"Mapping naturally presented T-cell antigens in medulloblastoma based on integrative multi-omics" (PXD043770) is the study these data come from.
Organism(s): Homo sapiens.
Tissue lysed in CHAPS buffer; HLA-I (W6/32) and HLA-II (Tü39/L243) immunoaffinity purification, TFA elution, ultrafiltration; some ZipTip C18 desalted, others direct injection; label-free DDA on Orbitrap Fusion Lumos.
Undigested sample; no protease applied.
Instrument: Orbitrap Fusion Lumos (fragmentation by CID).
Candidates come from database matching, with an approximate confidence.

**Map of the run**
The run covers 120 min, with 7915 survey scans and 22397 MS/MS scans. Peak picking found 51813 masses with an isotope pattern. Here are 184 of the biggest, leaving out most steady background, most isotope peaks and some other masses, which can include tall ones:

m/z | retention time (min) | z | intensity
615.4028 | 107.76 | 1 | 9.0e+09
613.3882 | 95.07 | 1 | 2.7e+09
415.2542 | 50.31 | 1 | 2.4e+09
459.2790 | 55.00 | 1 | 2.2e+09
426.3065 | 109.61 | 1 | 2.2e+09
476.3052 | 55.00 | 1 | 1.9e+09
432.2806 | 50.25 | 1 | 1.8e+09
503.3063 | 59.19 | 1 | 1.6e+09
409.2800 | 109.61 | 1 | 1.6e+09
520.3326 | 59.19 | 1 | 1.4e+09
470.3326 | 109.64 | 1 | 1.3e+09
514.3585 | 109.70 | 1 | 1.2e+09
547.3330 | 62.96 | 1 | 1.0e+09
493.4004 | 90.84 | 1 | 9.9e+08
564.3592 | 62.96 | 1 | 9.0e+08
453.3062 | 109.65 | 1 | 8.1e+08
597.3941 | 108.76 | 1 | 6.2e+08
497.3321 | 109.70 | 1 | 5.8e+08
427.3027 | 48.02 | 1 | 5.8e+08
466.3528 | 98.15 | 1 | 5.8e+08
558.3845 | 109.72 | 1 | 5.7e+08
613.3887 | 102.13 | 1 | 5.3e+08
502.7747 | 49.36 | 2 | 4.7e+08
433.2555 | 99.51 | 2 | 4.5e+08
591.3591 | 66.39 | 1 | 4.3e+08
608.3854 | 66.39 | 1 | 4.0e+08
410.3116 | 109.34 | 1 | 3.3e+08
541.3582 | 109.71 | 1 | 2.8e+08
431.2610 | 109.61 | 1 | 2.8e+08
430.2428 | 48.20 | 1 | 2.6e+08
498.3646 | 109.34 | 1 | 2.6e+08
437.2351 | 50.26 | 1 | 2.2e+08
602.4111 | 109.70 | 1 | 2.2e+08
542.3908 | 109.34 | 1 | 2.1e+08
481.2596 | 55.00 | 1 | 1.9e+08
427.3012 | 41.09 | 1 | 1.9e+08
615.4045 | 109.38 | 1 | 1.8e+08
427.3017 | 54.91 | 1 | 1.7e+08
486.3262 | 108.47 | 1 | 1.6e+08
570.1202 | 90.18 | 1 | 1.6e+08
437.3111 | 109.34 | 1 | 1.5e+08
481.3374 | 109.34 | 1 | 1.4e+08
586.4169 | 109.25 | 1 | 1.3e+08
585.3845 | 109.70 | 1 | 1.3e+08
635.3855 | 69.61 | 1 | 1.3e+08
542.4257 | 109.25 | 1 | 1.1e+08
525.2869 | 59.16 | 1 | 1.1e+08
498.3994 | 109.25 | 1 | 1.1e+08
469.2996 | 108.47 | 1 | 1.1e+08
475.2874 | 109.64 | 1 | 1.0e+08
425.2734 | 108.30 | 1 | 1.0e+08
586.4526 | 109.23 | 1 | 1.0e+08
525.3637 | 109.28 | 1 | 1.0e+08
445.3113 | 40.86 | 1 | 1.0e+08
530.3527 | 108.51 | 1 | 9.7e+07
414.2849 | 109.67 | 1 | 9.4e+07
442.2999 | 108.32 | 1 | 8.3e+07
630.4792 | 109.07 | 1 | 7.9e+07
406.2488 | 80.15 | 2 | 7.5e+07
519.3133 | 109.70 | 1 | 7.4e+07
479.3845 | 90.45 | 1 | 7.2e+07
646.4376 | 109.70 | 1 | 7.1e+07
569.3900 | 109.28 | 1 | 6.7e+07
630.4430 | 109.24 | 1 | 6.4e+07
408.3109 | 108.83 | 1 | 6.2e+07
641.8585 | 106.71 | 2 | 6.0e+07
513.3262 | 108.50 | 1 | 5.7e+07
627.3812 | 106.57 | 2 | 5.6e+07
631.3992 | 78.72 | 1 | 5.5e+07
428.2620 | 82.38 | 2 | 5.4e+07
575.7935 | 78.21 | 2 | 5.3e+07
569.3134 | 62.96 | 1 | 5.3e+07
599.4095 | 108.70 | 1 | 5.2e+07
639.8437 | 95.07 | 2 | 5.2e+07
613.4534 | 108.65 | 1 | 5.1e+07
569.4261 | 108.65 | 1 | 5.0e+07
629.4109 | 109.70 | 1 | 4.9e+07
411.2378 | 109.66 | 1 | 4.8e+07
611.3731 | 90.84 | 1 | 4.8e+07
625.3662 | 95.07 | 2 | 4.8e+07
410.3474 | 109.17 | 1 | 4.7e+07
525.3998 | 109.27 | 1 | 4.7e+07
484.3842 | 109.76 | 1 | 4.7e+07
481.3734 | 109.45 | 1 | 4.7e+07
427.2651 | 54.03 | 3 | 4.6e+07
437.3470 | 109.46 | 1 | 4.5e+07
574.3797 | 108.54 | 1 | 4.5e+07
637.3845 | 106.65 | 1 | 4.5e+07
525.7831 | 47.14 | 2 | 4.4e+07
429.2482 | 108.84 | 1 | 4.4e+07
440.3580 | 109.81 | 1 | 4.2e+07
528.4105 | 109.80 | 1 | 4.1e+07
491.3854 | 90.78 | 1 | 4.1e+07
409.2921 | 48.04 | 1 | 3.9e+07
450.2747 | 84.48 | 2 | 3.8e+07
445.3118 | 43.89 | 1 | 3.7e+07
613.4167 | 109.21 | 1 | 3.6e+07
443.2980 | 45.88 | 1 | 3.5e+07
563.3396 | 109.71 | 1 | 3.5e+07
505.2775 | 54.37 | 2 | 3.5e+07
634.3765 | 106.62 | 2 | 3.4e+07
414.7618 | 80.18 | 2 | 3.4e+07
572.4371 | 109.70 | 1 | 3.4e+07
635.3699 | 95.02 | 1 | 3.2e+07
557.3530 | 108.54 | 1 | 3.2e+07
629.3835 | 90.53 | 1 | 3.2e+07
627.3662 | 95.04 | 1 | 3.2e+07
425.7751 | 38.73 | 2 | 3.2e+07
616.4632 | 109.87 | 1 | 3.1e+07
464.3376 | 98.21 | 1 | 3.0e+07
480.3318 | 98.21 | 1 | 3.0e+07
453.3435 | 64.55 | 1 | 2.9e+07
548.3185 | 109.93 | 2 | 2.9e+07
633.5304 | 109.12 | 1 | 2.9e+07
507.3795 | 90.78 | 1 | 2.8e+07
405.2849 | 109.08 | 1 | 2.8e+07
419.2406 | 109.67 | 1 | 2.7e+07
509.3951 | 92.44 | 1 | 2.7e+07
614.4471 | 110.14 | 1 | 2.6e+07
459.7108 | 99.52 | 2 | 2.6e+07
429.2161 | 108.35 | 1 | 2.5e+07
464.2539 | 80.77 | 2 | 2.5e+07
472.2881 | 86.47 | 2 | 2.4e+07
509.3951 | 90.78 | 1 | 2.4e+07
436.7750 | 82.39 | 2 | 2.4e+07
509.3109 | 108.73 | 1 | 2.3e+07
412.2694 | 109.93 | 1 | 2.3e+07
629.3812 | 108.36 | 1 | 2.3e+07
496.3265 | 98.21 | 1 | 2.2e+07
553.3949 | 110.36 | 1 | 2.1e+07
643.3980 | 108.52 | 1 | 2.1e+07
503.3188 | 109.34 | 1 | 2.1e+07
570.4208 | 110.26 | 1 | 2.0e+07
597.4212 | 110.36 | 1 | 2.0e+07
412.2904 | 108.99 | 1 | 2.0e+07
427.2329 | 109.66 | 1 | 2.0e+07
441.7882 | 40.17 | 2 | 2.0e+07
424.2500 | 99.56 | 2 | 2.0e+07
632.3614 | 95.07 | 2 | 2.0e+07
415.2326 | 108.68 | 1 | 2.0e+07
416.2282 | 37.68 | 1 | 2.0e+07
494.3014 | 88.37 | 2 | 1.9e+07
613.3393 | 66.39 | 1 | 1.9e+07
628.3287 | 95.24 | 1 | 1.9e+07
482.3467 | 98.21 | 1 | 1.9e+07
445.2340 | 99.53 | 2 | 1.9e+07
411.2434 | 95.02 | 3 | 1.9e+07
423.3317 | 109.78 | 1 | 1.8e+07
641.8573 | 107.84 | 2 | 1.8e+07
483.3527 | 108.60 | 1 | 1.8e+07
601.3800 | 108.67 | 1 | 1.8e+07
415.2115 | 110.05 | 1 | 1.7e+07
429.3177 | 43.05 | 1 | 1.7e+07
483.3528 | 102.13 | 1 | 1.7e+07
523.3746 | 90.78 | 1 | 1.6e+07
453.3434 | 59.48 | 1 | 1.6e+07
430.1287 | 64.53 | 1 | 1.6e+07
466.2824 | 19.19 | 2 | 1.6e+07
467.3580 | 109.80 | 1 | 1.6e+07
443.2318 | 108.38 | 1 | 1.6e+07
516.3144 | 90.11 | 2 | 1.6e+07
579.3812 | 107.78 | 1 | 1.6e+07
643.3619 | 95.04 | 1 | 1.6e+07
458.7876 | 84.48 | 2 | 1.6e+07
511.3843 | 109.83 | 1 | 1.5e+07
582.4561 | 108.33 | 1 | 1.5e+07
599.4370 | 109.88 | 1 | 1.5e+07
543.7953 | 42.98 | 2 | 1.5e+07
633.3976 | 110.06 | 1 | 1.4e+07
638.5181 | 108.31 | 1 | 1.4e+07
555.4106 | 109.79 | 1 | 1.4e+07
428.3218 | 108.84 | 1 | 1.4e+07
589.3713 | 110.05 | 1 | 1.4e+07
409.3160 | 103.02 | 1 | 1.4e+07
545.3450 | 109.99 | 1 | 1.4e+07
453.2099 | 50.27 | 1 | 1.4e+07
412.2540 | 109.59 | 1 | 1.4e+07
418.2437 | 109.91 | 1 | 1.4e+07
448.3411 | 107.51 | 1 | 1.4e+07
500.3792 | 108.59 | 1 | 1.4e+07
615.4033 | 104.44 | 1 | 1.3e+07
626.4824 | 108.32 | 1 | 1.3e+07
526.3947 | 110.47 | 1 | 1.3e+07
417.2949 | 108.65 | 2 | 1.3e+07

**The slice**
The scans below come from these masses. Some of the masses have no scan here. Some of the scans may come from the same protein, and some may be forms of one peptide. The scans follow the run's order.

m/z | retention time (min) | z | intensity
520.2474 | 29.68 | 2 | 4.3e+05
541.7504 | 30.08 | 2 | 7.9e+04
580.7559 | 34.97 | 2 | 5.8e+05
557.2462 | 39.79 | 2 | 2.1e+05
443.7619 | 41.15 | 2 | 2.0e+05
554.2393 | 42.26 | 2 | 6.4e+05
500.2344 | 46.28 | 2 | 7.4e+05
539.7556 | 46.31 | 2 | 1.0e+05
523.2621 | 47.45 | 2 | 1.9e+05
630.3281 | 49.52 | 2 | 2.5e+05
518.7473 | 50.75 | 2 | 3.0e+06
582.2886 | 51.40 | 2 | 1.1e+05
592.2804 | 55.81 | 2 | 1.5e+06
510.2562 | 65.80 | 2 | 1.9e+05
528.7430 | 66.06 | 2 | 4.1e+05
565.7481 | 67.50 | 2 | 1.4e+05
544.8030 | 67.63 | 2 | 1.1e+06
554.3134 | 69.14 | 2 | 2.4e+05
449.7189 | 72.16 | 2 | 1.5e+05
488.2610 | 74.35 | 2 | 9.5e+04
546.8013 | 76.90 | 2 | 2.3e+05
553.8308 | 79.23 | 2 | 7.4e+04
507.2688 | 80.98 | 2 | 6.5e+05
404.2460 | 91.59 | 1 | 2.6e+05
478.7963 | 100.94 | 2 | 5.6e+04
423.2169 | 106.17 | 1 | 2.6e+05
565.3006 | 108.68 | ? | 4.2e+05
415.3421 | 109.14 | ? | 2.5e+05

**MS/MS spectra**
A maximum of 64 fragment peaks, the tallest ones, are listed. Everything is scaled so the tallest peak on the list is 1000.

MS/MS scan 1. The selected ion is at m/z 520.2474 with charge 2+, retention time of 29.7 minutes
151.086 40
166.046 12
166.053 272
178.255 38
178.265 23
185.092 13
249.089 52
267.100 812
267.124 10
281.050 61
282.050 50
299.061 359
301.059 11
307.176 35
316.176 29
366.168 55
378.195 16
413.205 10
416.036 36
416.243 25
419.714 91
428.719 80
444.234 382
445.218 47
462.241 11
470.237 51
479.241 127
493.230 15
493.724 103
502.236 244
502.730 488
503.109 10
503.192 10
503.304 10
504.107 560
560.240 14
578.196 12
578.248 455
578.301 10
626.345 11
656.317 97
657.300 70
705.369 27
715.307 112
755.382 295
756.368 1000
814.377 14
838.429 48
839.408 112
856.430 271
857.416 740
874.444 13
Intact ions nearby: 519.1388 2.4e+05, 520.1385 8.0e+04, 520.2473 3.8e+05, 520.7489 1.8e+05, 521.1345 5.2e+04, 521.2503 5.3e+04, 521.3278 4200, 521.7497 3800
Proposed peptide: QPVHPDVTM[Oxidation]
Probability: 99%
Alternative assignments: nothing close
From: E3 SUMO-protein ligase PIAS3 (PIAS3, Q9Y6X2)
Assignments: [(166.053, "y1"), (249.089, "y2-H2O"), (267.100, "y2"), (307.176, "b3-H2O"), (366.168, "y3"), (378.195, "b7-H2O^2+"), (413.205, "internal PDVT"), (428.719, "b8-H2O^2+"), (444.234, "b4-H2O"), (445.218, "b4-NH3"), (462.241, "b4"), (560.240, "y5-H2O"), (578.248, "y5"), (656.317, "b6-H2O"), (657.300, "b6-NH3"), (715.307, "y6"), (755.382, "b7-H2O"), (756.368, "b7-NH3"), (814.377, "y7"), (856.430, "b8-H2O"), (857.416, "b8-NH3"), (874.444, "b8")]

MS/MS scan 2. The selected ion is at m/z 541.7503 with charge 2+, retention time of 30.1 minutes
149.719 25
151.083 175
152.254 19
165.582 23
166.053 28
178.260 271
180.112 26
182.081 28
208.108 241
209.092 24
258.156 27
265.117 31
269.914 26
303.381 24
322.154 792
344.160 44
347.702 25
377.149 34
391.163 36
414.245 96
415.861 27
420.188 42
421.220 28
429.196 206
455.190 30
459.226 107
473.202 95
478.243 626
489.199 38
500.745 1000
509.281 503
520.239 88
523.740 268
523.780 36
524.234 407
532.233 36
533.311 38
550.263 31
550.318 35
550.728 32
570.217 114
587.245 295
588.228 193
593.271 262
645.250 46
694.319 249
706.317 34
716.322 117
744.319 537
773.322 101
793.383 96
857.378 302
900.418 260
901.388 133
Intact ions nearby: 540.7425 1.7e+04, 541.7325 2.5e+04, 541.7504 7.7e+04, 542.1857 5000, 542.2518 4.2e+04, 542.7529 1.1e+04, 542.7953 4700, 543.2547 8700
Proposed peptide: QPYTDGVRM[Oxidation]
Probability: 99%
Alternative assignments: nothing close
From: Junction plakoglobin (JUP, P14923)
Assignments: [(166.053, "y1"), (208.108, "b2-H2O"), (209.092, "b2-NH3"), (258.156, "y2-CH4SO"), (265.117, "internal YT"), (322.154, "y2"), (414.245, "y4-CH4SO"), (420.188, "y7-H2O^2+"), (421.220, "y3"), (429.196, "y7^2+"), (459.226, "b8^2+"), (473.202, "b4-NH3"), (478.243, "y4"), (587.245, "b5-H2O"), (588.228, "b5-NH3"), (593.271, "y5"), (645.250, "b6-NH3"), (694.319, "y6"), (744.319, "b7-NH3"), (793.383, "y7-CH4SO"), (857.378, "y7"), (900.418, "b8-NH3")]

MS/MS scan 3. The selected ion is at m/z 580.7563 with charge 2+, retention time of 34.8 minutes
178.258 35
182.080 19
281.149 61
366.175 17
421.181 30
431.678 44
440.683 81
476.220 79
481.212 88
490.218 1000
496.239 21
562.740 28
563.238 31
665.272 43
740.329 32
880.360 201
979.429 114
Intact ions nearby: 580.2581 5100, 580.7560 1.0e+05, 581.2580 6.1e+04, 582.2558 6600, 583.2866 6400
Proposed peptide: HPDAPM[Oxidation]SQVY
Probability: 90%
Alternative assignments: nothing close
From: Mortality factor 4-like protein 1 (MORF4L1, Q9UBU8) (or a close relative)
Assignments: [(182.080, "y1"), (281.149, "y2"), (421.181, "b4"), (431.678, "b8-H2O^2+"), (440.683, "b8^2+"), (481.212, "b9-H2O^2+"), (490.218, "b9^2+"), (496.239, "y4"), (665.272, "b6"), (740.329, "y6"), (880.360, "b8"), (979.429, "b9")]

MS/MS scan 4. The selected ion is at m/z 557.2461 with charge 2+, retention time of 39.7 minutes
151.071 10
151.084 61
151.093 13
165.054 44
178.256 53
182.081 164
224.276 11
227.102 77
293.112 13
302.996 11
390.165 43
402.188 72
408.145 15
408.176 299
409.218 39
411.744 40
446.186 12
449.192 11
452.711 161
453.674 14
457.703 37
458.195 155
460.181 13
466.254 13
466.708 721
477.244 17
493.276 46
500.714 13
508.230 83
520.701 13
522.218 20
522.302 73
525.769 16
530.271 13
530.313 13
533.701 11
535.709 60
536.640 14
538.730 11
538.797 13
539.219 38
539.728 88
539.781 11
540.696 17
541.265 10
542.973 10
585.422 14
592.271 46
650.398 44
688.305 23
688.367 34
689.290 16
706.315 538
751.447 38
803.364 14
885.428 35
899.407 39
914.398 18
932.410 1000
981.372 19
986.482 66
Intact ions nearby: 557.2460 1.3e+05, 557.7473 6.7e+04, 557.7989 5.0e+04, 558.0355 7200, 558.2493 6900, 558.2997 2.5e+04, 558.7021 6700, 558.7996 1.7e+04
Proposed peptide: HPEIDNPEY
Probability: 99%
Alternative assignments: nothing close
From: Calreticulin (CALR, P27797)
Assignments: [(182.081, "y1"), (227.102, "internal PE"), (293.112, "y2-H2O"), (390.165, "y3-H2O"), (402.188, "b7^2+"), (408.176, "y3"), (457.703, "b8-H2O^2+"), (458.195, "b8-NH3^2+"), (466.708, "b8^2+"), (477.244, "b4"), (522.218, "y4"), (592.271, "b5"), (688.305, "b6-H2O"), (689.290, "b6-NH3"), (706.315, "b6"), (803.364, "b7"), (914.398, "b8-H2O"), (932.410, "b8")]

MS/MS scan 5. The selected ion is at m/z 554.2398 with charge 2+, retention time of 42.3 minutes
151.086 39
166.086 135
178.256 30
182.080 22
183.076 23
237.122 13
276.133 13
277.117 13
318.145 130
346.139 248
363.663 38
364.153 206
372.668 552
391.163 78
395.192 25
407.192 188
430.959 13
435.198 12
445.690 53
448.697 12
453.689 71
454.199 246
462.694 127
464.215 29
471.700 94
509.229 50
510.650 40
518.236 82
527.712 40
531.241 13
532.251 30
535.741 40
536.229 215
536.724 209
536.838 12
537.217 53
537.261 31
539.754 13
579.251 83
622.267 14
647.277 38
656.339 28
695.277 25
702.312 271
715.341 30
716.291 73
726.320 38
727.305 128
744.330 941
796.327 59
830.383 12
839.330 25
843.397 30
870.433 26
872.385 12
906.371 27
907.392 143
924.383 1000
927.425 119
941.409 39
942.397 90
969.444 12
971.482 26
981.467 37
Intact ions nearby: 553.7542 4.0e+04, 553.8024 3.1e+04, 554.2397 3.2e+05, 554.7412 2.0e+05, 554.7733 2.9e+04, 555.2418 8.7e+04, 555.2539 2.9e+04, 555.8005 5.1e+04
Proposed peptide: EAYPDHTQF
Probability: 99%
Alternative assignments: nothing close
From: Thymocyte nuclear protein 1 (THYN1, Q9P016)
Assignments: [(166.086, "y1"), (183.076, "b2-H2O"), (276.133, "y2-H2O"), (277.117, "y2-NH3"), (346.139, "b3-H2O"), (363.663, "y6-H2O^2+"), (364.153, "b3"), (372.668, "y6^2+"), (395.192, "y3"), (445.690, "y7-NH3^2+"), (454.199, "y7^2+"), (462.694, "b8-H2O^2+"), (471.700, "b8^2+"), (532.251, "y4"), (579.251, "internal PDHTQ"), (647.277, "y5"), (695.277, "b6-H2O"), (726.320, "y6-H2O"), (727.305, "y6-NH3"), (744.330, "y6"), (796.327, "b7-H2O"), (907.392, "y7"), (924.383, "b8-H2O"), (942.397, "b8")]

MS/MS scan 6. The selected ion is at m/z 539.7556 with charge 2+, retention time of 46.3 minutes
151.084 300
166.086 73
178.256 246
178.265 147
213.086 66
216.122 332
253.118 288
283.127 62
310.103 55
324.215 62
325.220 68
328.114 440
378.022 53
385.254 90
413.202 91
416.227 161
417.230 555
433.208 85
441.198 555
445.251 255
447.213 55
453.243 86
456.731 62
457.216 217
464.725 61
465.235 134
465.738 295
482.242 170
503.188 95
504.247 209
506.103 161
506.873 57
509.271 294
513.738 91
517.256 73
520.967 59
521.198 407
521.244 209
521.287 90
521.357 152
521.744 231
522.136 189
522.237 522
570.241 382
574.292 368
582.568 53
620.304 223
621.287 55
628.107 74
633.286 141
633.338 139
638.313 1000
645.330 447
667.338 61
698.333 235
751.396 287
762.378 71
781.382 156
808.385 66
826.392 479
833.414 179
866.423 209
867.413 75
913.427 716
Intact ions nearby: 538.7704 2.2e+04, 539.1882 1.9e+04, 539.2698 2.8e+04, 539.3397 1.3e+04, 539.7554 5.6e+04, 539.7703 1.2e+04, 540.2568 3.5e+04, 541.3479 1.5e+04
Proposed peptide: DPDLEKQSF
Probability: 99%
Alternative assignments: nothing close
From: Exocyst complex component 6 (EXOC6, Q8TAG9)
Assignments: [(166.086, "y1"), (213.086, "b2"), (253.118, "y2"), (310.103, "b3-H2O"), (328.114, "b3"), (413.202, "a4"), (441.198, "b4"), (457.216, "b8^2+"), (482.242, "y8^2+"), (509.271, "y4"), (570.241, "b5"), (620.304, "y5-H2O"), (621.287, "y5-NH3"), (638.313, "y5"), (698.333, "b6"), (751.396, "y6"), (808.385, "b7-H2O"), (826.392, "b7"), (866.423, "y7"), (913.427, "b8")]
Further peaks fit a co-eluting peptide: GDFLAEGGGVR, 2+, precursor 539.27. Ions: b4 433.208, y5 445.251, b5 504.247, y6 574.292, b6 633.286, y7 645.330

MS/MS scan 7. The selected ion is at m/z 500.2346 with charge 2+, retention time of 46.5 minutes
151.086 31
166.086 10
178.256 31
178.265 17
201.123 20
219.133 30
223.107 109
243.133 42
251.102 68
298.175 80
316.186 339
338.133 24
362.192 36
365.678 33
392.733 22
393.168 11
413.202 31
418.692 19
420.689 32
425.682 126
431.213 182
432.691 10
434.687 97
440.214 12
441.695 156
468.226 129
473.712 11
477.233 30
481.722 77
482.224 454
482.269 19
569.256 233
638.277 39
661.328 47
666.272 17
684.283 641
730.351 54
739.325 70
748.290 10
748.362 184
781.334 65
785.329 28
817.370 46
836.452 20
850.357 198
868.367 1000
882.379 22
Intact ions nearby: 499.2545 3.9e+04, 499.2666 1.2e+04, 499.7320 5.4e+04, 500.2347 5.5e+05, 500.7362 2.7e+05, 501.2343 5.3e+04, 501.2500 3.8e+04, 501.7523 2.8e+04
Proposed peptide: VPNEEDPSL
Probability: 98%
Alternative assignments: nothing close
From: TGF-beta receptor type-1 (TGFBR1, P36897)
Assignments: [(201.123, "y2-H2O"), (219.133, "y2"), (298.175, "y3-H2O"), (316.186, "y3"), (413.202, "y4-H2O"), (431.213, "y4"), (440.214, "b4"), (569.256, "b5"), (666.272, "b6-H2O"), (684.283, "b6"), (781.334, "b7"), (785.329, "y7-H2O"), (850.357, "b8-H2O"), (868.367, "b8"), (882.379, "y8-H2O")]

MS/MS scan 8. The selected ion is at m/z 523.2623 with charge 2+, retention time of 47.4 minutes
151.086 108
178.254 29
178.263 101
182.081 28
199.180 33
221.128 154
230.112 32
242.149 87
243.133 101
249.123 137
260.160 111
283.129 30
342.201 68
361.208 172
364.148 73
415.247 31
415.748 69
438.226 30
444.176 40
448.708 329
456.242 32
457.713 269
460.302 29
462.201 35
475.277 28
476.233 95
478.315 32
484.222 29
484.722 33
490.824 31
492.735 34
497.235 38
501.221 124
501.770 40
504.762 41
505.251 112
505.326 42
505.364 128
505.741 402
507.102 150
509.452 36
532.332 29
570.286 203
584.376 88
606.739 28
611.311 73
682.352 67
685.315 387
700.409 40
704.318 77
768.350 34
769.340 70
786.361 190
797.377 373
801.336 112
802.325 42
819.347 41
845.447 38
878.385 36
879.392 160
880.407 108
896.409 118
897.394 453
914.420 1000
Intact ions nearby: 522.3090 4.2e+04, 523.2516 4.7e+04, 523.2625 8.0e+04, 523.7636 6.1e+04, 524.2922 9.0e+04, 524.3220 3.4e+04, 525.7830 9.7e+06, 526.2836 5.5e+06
Proposed peptide: IIDNNDTQL
Probability: 99%
Alternative assignments: nothing close
From: C-Maf-inducing protein (CMIP, Q8IY22)
Assignments: [(199.180, "a2"), (230.112, "internal TQ"), (242.149, "y2-H2O"), (243.133, "y2-NH3"), (260.160, "y2"), (342.201, "b3"), (361.208, "y3"), (456.242, "b4"), (476.233, "y4"), (570.286, "b5"), (685.315, "b6"), (704.318, "y6"), (768.350, "b7-H2O"), (769.340, "b7-NH3"), (786.361, "b7"), (801.336, "y7-H2O"), (802.325, "y7-NH3"), (819.347, "y7"), (896.409, "b8-H2O"), (897.394, "b8-NH3"), (914.420, "b8")]
Further peaks fit a co-eluting peptide: TFDASRTTF, 2+, precursor 523.25. Ions: b2 249.123, b3 364.148, y5 611.311, y6 682.352, y7 797.377, b8 880.407

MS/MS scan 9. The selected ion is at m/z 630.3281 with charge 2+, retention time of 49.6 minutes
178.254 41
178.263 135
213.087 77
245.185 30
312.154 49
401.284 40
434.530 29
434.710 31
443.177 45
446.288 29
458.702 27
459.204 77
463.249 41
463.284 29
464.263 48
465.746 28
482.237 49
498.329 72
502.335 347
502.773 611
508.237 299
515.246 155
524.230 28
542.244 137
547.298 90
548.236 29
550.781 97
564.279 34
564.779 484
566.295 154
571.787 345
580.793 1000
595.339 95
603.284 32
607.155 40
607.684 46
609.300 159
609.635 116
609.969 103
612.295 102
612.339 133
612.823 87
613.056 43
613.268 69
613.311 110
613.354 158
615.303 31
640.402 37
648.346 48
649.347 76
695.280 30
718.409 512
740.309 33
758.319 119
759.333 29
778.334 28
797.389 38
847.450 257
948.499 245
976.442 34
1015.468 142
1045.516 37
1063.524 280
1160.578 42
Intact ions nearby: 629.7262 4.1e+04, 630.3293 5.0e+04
Proposed peptide: VPDTESETRIL
Probability: 99%
Alternative assignments: nothing close
From: Complement C3 (C3, P01024)
Assignments: [(213.087, "internal PD"), (245.185, "y2"), (312.154, "b3"), (401.284, "y3"), (443.177, "internal PDTE"), (465.746, "y8-H2O^2+"), (502.335, "y4"), (508.237, "b9^2+"), (524.230, "b5-H2O"), (542.244, "b5"), (564.779, "b10^2+"), (571.787, "y10-H2O^2+"), (580.793, "y10^2+"), (718.409, "y6"), (740.309, "b7-H2O"), (758.319, "b7"), (847.450, "y7"), (948.499, "y8"), (1015.468, "b9"), (1045.516, "y9-H2O"), (1063.524, "y9"), (1160.578, "y10")]

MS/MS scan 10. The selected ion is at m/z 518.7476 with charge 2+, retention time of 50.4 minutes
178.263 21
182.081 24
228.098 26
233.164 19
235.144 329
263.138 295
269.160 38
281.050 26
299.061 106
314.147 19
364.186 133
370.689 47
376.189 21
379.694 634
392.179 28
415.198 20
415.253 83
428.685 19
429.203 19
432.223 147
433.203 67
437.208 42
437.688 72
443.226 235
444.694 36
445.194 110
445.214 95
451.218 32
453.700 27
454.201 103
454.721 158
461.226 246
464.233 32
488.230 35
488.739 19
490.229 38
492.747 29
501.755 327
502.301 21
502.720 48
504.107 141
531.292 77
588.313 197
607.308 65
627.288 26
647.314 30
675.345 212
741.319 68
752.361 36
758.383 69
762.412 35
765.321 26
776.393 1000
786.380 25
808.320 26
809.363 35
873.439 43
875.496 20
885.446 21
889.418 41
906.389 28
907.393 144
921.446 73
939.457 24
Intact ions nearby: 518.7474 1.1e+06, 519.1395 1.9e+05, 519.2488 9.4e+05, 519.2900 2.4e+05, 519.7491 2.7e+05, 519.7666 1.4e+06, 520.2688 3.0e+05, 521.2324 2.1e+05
Proposed peptide: none found

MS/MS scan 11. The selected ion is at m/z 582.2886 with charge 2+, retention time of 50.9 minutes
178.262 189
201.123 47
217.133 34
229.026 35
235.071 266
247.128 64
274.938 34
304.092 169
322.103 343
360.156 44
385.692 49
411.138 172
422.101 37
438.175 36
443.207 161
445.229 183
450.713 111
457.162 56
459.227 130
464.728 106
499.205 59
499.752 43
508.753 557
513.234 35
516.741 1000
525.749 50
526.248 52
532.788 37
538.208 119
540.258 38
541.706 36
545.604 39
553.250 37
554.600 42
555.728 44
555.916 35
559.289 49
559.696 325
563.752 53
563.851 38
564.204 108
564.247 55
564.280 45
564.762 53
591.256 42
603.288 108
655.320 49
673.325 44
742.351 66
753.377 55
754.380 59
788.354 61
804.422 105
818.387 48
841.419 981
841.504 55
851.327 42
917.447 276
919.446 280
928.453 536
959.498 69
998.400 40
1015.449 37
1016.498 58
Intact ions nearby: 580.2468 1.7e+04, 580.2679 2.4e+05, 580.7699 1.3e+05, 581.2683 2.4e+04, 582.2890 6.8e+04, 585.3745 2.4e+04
Proposed peptide: FPDSRTNVDL
Probability: 99%
Alternative assignments: nothing close
From: Condensin-2 complex subunit H2 (NCAPH2, Q6IBW4)
Assignments: [(217.133, "a2"), (247.128, "y2"), (360.156, "b3"), (450.713, "b8-NH3^2+"), (459.227, "b8^2+"), (499.752, "y9-H2O^2+"), (508.753, "y9^2+"), (516.741, "b9^2+"), (603.288, "b5"), (804.422, "y7"), (818.387, "b7"), (917.447, "b8"), (919.446, "y8"), (1015.449, "b9-NH3"), (1016.498, "y9")]

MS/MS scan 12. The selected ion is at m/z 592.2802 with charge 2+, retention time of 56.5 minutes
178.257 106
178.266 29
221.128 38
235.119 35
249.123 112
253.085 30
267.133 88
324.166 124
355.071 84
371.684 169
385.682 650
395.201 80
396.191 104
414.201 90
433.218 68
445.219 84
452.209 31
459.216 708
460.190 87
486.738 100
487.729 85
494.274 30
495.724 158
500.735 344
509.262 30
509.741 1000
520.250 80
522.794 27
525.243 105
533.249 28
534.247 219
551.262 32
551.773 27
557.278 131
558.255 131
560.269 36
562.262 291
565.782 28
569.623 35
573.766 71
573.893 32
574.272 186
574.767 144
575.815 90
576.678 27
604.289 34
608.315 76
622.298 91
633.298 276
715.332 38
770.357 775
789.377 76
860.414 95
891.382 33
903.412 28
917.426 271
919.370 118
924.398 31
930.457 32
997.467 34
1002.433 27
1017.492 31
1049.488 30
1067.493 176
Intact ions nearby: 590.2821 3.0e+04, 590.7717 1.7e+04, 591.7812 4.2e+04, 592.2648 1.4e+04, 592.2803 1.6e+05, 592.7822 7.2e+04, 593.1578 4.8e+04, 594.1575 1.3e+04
Proposed peptide: RFEEAHFTF
Probability: 99%
Alternative assignments: nothing close
From: E3 SUMO-protein ligase PIAS3 (PIAS3, Q9Y6X2)
Assignments: [(249.123, "y2-H2O"), (267.133, "y2"), (385.682, "b6^2+"), (396.191, "y3-H2O"), (414.201, "y3"), (433.218, "b3"), (459.216, "b7^2+"), (500.735, "b8-H2O^2+"), (509.741, "b8^2+"), (533.249, "y4-H2O"), (551.262, "y4"), (562.262, "b4"), (604.289, "y5-H2O"), (622.298, "y5"), (633.298, "b5"), (770.357, "b6"), (917.426, "b7")]

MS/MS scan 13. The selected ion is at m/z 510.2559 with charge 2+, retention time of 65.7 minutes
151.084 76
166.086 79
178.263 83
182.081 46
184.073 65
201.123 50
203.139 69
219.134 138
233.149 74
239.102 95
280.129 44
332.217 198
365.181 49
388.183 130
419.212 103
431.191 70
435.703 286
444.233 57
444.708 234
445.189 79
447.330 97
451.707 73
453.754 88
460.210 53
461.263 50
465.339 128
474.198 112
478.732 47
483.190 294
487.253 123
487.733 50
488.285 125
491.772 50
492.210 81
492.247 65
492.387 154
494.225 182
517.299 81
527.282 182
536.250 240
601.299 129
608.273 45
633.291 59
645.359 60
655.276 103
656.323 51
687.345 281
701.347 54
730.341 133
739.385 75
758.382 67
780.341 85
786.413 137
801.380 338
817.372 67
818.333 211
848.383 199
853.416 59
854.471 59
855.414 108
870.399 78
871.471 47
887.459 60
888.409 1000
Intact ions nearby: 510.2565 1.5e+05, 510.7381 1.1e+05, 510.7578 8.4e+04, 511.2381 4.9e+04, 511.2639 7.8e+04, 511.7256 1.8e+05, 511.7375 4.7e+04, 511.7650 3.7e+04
Proposed peptide: FPAEGVESAL
Probability: 90%
Alternative assignments: nothing close
From: Cyclin-G-associated kinase (GAK, O14976)
Assignments: [(203.139, "y2"), (419.212, "y4"), (601.299, "b6"), (730.341, "b7"), (817.372, "b8"), (870.399, "b9-H2O"), (888.409, "b9")]

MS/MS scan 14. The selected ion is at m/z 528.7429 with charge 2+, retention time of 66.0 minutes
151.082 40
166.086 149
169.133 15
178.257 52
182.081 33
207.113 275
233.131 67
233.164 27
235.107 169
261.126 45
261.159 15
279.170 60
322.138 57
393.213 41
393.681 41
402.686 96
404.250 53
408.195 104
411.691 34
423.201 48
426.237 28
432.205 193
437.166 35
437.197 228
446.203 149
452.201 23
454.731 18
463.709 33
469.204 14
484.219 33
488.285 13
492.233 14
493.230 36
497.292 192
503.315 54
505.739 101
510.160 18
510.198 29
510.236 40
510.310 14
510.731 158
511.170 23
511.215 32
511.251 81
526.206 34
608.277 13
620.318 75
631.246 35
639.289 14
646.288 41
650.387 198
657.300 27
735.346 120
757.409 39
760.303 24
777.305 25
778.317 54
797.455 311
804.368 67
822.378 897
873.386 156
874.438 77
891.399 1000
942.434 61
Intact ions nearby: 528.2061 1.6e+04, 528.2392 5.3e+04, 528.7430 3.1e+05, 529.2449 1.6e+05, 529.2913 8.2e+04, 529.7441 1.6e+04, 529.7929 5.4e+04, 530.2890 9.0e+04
Proposed peptide: AYSDGHFLF
Probability: 99%
Alternative assignments: nothing close
From: Teneurin-4 (TENM4, Q6N022)
Assignments: [(166.086, "y1"), (207.113, "a2"), (235.107, "b2"), (261.159, "y2-H2O"), (279.170, "y2"), (322.138, "b3"), (402.686, "y7-H2O^2+"), (411.691, "y7^2+"), (426.237, "y3"), (437.166, "b4"), (437.197, "b8-H2O^2+"), (446.203, "b8^2+"), (484.219, "y8-H2O^2+"), (620.318, "y5"), (631.246, "b6"), (735.346, "y6"), (760.303, "b7-H2O"), (778.317, "b7"), (804.368, "y7-H2O"), (822.378, "y7"), (873.386, "b8-H2O"), (891.399, "b8")]

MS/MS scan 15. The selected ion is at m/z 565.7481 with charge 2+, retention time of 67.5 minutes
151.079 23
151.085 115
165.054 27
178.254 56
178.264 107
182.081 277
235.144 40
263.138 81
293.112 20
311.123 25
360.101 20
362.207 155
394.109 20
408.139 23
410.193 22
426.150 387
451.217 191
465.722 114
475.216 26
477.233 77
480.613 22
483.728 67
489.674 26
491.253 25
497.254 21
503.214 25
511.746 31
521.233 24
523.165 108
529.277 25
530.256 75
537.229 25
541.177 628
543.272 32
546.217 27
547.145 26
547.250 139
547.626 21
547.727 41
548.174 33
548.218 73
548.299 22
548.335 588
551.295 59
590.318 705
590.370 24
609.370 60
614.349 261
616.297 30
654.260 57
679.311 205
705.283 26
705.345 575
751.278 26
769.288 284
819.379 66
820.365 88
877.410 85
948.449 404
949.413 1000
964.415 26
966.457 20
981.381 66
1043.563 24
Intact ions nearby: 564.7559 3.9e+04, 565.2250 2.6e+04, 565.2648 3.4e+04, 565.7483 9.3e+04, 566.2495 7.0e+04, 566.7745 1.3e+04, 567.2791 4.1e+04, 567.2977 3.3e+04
Proposed peptide: YVVDLDDEY
Probability: 99%
Alternative assignments: nothing close
From: Protein Red (IK, Q13123)
Assignments: [(182.081, "y1"), (235.144, "a2"), (263.138, "b2"), (293.112, "y2-H2O"), (311.123, "y2"), (360.101, "internal DDE"), (362.207, "b3"), (408.139, "y3-H2O"), (426.150, "y3"), (477.233, "b4"), (523.165, "y4-H2O"), (541.177, "y4"), (590.318, "b5"), (654.260, "y5"), (705.345, "b6"), (751.278, "y6-H2O"), (769.288, "y6"), (820.365, "b7"), (949.413, "b8")]

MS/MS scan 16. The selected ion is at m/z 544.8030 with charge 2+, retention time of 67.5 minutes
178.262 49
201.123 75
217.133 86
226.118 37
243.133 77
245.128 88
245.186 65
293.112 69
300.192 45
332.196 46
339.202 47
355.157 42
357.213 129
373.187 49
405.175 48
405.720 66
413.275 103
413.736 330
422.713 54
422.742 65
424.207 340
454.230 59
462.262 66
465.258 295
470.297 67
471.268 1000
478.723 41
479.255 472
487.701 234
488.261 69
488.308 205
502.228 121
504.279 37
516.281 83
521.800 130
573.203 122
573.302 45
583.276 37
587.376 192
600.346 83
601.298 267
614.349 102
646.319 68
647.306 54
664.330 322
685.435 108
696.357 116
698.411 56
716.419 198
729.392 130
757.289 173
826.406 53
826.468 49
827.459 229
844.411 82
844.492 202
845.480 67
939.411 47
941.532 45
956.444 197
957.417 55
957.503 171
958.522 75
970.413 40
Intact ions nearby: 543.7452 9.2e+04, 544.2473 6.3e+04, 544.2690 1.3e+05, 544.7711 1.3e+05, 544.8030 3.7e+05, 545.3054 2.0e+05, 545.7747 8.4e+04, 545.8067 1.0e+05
Proposed peptide: FPQEVKDLL
Probability: 99%
Alternative assignments: nothing close
From: Protein SDA1 homolog (SDAD1, Q9NVU7)
Assignments: [(217.133, "a2"), (226.118, "internal PQ"), (245.128, "b2"), (245.186, "y2"), (339.202, "internal EVK-H2O"), (357.213, "internal EVK"), (373.187, "b3"), (413.736, "y7-H2O^2+"), (422.713, "b7^2+"), (422.742, "y7^2+"), (454.230, "internal PQEV"), (462.262, "y8-H2O^2+"), (470.297, "y4-H2O"), (471.268, "y8^2+"), (479.255, "b8^2+"), (488.308, "y4"), (502.228, "b4"), (573.302, "a5"), (587.376, "y5"), (601.298, "b5"), (698.411, "y6-H2O"), (716.419, "y6"), (729.392, "b6"), (826.406, "b7-H2O"), (826.468, "y7-H2O"), (941.532, "y8"), (957.503, "b8")]

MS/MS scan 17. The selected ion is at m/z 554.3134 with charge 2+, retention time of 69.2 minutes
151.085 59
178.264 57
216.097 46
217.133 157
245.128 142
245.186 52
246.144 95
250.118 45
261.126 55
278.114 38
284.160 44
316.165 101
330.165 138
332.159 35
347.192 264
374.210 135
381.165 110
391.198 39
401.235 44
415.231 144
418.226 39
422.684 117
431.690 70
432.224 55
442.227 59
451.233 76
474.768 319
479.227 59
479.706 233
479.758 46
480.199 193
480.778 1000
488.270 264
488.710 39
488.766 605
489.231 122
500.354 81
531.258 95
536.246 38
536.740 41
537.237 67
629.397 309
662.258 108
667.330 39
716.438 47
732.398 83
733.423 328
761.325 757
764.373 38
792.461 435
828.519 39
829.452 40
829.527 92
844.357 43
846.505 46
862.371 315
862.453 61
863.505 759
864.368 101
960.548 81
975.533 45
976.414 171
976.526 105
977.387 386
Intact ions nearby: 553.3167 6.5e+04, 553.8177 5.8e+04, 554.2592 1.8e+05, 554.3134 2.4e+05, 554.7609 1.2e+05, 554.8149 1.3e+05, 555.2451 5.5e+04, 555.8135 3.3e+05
Proposed peptide: FPAYERVLL
Probability: 99%
Alternative assignments: nothing close
From: Tight junction protein 2 (TJP2, Q9UDY2)
Assignments: [(217.133, "a2"), (245.128, "b2"), (245.186, "y2"), (316.165, "b3"), (332.159, "internal PAY"), (432.224, "b7^2+"), (451.233, "a4"), (479.227, "b4"), (479.758, "b8-H2O^2+"), (480.778, "y8^2+"), (488.766, "b8^2+"), (500.354, "y4"), (629.397, "y5"), (764.373, "b6"), (792.461, "y6"), (863.505, "y7"), (960.548, "y8"), (976.526, "b8")]
Further peaks fit a co-eluting peptide: HFDDFVTNL, 2+, precursor 554.26. Ions: y2 246.144, y3 347.192, b5 662.258, b6 761.325, b7 862.371, b8 976.414

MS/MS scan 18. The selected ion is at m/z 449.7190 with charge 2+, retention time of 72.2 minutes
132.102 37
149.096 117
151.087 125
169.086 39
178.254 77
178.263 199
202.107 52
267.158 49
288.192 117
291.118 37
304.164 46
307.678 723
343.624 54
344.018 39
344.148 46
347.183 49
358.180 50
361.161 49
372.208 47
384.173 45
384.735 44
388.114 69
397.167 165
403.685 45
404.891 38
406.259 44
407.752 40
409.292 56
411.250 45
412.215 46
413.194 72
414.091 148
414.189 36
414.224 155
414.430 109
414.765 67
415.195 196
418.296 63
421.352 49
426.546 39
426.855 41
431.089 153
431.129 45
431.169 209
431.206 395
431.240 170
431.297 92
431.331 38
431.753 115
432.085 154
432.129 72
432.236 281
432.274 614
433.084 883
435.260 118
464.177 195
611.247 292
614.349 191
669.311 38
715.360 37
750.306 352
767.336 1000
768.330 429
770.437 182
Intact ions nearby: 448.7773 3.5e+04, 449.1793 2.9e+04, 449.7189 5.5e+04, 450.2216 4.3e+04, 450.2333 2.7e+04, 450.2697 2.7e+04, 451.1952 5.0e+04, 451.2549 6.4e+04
Proposed peptide: AYDNFGVL
Probability: 75%
Alternative assignments: anything else, 25%
From: Calreticulin (CALR, P27797), if the peptide is right
Assignments: [(132.102, "y1"), (288.192, "y3"), (304.164, "internal FGV"), (435.260, "y4"), (464.177, "b4"), (611.247, "b5"), (750.306, "b7-NH3"), (767.336, "b7")]

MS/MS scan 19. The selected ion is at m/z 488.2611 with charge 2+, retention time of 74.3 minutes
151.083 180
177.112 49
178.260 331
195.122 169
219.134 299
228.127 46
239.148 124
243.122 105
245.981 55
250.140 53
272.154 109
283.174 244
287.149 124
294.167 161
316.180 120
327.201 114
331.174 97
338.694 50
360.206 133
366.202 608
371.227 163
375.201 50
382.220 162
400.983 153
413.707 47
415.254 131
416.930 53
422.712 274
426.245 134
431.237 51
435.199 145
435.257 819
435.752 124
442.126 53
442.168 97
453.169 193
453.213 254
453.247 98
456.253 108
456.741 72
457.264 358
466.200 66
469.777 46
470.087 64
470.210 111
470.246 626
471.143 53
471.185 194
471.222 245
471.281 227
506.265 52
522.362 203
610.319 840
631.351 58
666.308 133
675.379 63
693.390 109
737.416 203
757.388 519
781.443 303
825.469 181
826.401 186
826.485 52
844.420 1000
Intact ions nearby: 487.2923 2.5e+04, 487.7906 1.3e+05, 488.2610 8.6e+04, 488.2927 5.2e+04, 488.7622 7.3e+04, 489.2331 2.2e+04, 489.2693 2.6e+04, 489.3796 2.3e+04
Proposed peptide: LPVNGEFSL
Probability: 98%
Alternative assignments: nothing close
From: Amyloid-beta precursor protein (APP, P05067)
Assignments: [(219.134, "y2"), (366.202, "y3"), (610.319, "b6"), (666.308, "y6"), (757.388, "b7"), (826.401, "b8-H2O"), (844.420, "b8")]

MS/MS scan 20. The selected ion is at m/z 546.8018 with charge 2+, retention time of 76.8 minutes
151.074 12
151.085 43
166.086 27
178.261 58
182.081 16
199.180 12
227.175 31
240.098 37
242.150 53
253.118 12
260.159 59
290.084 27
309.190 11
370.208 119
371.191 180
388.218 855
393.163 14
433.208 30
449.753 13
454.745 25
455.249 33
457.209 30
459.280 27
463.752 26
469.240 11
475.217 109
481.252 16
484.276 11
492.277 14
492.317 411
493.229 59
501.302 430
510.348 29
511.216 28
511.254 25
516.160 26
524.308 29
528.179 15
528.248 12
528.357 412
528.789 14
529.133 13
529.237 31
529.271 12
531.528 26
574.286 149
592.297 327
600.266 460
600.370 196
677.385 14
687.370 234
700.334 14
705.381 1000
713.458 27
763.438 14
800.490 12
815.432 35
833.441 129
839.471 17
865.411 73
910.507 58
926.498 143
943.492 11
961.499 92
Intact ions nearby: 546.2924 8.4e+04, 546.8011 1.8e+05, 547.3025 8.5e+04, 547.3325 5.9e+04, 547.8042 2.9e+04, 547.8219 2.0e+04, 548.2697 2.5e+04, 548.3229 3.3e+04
Proposed peptide: EYSIVIQQL
Probability: 99%
Alternative assignments: nothing close
From: Dolichyl-diphosphooligosaccharide--protein glycosyltransferase 48 kDa subunit (DDOST, P39656)
Assignments: [(242.150, "y2-H2O"), (260.159, "y2"), (370.208, "y3-H2O"), (371.191, "y3-NH3"), (388.218, "y3"), (475.217, "b4-H2O"), (484.276, "y4-NH3"), (493.229, "b4"), (501.302, "y4"), (574.286, "b5-H2O"), (592.297, "b5"), (600.370, "y5"), (677.385, "a6"), (687.370, "b6-H2O"), (705.381, "b6"), (713.458, "y6"), (800.490, "y7"), (815.432, "b7-H2O"), (833.441, "b7"), (943.492, "b8-H2O"), (961.499, "b8")]

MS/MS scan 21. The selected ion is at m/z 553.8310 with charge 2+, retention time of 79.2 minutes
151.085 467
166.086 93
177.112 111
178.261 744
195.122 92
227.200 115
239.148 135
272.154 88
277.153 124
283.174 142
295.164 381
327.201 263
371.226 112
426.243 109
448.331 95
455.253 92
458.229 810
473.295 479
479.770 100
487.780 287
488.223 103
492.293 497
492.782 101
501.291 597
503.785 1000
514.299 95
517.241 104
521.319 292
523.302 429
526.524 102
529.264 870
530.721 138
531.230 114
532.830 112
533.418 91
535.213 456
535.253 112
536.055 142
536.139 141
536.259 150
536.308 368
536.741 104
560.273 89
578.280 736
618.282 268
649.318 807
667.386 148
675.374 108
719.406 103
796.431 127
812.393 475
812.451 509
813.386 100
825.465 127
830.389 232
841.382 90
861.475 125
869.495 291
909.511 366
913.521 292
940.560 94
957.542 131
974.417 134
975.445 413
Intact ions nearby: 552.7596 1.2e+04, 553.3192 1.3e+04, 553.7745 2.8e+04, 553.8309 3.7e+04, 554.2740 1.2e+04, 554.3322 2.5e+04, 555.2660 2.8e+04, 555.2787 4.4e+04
Proposed peptide: no peptide assigned

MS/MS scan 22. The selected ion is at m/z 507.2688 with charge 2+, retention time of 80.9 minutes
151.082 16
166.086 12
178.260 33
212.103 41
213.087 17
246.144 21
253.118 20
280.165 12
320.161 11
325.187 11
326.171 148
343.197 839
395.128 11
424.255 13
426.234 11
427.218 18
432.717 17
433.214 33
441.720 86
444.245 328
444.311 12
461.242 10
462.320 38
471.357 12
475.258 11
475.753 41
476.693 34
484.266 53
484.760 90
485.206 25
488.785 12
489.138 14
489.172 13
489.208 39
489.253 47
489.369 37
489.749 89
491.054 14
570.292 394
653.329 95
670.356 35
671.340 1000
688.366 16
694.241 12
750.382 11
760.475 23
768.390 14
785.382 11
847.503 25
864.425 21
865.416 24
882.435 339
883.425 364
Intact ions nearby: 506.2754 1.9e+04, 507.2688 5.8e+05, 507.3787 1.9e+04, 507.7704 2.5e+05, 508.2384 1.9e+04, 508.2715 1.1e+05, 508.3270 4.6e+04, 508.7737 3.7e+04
Proposed peptide: LPDPFTPNL
Probability: 95%
Alternative assignments: nothing close
From: CCR4-NOT transcription complex subunit 1 (CNOT1, A5YKK6)
Assignments: [(212.103, "internal PN"), (213.087, "internal PD"), (246.144, "y2"), (325.187, "y3-H2O"), (326.171, "b3"), (343.197, "y3"), (426.234, "y4-H2O"), (427.218, "y4-NH3"), (444.245, "y4"), (570.292, "b5"), (653.329, "b6-H2O"), (670.356, "y6-H2O"), (671.340, "b6"), (688.366, "y6"), (750.382, "b7-H2O"), (768.390, "b7"), (785.382, "y7-H2O"), (864.425, "b8-H2O"), (865.416, "b8-NH3"), (882.435, "b8"), (883.425, "y8-NH3")]

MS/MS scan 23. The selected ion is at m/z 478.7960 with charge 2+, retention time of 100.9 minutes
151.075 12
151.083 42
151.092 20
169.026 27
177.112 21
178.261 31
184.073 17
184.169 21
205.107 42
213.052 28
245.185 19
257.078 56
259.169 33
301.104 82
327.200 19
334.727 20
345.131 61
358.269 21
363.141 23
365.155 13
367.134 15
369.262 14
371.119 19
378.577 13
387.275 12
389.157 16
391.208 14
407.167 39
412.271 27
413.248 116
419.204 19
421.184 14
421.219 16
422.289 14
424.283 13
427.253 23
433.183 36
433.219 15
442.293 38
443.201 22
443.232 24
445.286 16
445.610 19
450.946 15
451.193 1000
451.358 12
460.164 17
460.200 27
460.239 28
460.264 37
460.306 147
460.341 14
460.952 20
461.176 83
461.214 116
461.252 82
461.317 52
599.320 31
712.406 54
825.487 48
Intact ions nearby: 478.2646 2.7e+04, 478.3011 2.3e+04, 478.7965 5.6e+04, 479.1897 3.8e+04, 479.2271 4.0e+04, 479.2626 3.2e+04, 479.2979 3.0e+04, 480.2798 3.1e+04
Proposed peptide: M[Oxidation]LPGLALLL
Probability: 90%
Alternative assignments: nothing close
From: Amyloid-beta precursor protein (APP, P05067)
Assignments: [(245.185, "y2"), (358.269, "y3"), (599.320, "b6"), (712.406, "b7"), (825.487, "b8")]

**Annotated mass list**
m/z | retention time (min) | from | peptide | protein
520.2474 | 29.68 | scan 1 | QPVHPDVTM[Oxidation] | PIAS3
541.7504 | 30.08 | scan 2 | QPYTDGVRM[Oxidation] | JUP
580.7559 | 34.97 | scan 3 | HPDAPM[Oxidation]SQVY | MORF4L1 (or a close relative)
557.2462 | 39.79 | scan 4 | HPEIDNPEY | CALR
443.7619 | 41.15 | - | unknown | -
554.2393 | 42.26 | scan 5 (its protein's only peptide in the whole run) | EAYPDHTQF | THYN1 (rests on one peptide)
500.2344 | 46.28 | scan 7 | VPNEEDPSL | TGFBR1
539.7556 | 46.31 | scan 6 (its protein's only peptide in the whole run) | DPDLEKQSF | EXOC6 (rests on one peptide)
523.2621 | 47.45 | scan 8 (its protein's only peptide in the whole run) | IIDNNDTQL | CMIP (rests on one peptide)
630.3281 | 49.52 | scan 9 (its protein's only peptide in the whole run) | VPDTESETRIL | C3 (rests on one peptide)
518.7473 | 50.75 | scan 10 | unknown | -
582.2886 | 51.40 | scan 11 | FPDSRTNVDL | NCAPH2
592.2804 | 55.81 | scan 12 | RFEEAHFTF | PIAS3
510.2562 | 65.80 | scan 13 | FPAEGVESAL | GAK
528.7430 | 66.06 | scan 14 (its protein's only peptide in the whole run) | AYSDGHFLF | TENM4 (rests on one peptide)
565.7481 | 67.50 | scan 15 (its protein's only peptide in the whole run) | YVVDLDDEY | IK (rests on one peptide)
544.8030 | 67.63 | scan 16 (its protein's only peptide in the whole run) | FPQEVKDLL | SDAD1 (rests on one peptide)
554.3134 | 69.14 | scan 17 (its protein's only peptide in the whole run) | FPAYERVLL | TJP2 (rests on one peptide)
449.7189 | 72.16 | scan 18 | AYDNFGVL (uncertain) | CALR, if the peptide is right
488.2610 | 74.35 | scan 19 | LPVNGEFSL | APP
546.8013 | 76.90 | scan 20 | EYSIVIQQL | DDOST
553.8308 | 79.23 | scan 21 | unknown | -
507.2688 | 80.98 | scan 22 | LPDPFTPNL | CNOT1
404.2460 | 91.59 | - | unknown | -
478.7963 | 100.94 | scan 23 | M[Oxidation]LPGLALLL | APP
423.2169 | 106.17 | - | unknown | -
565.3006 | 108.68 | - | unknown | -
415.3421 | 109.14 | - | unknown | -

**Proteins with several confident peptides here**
- Scans 1 and 12: 2 peptides of E3 SUMO-protein ligase PIAS3 (PIAS3, Q9Y6X2). These scans cover residues 121-129 and 154-162 of its 628 residues.
- Scans 19 and 23: 2 peptides of Amyloid-beta precursor protein (APP, P05067). These scans cover residues 1-9 and 607-615 of its 770 residues.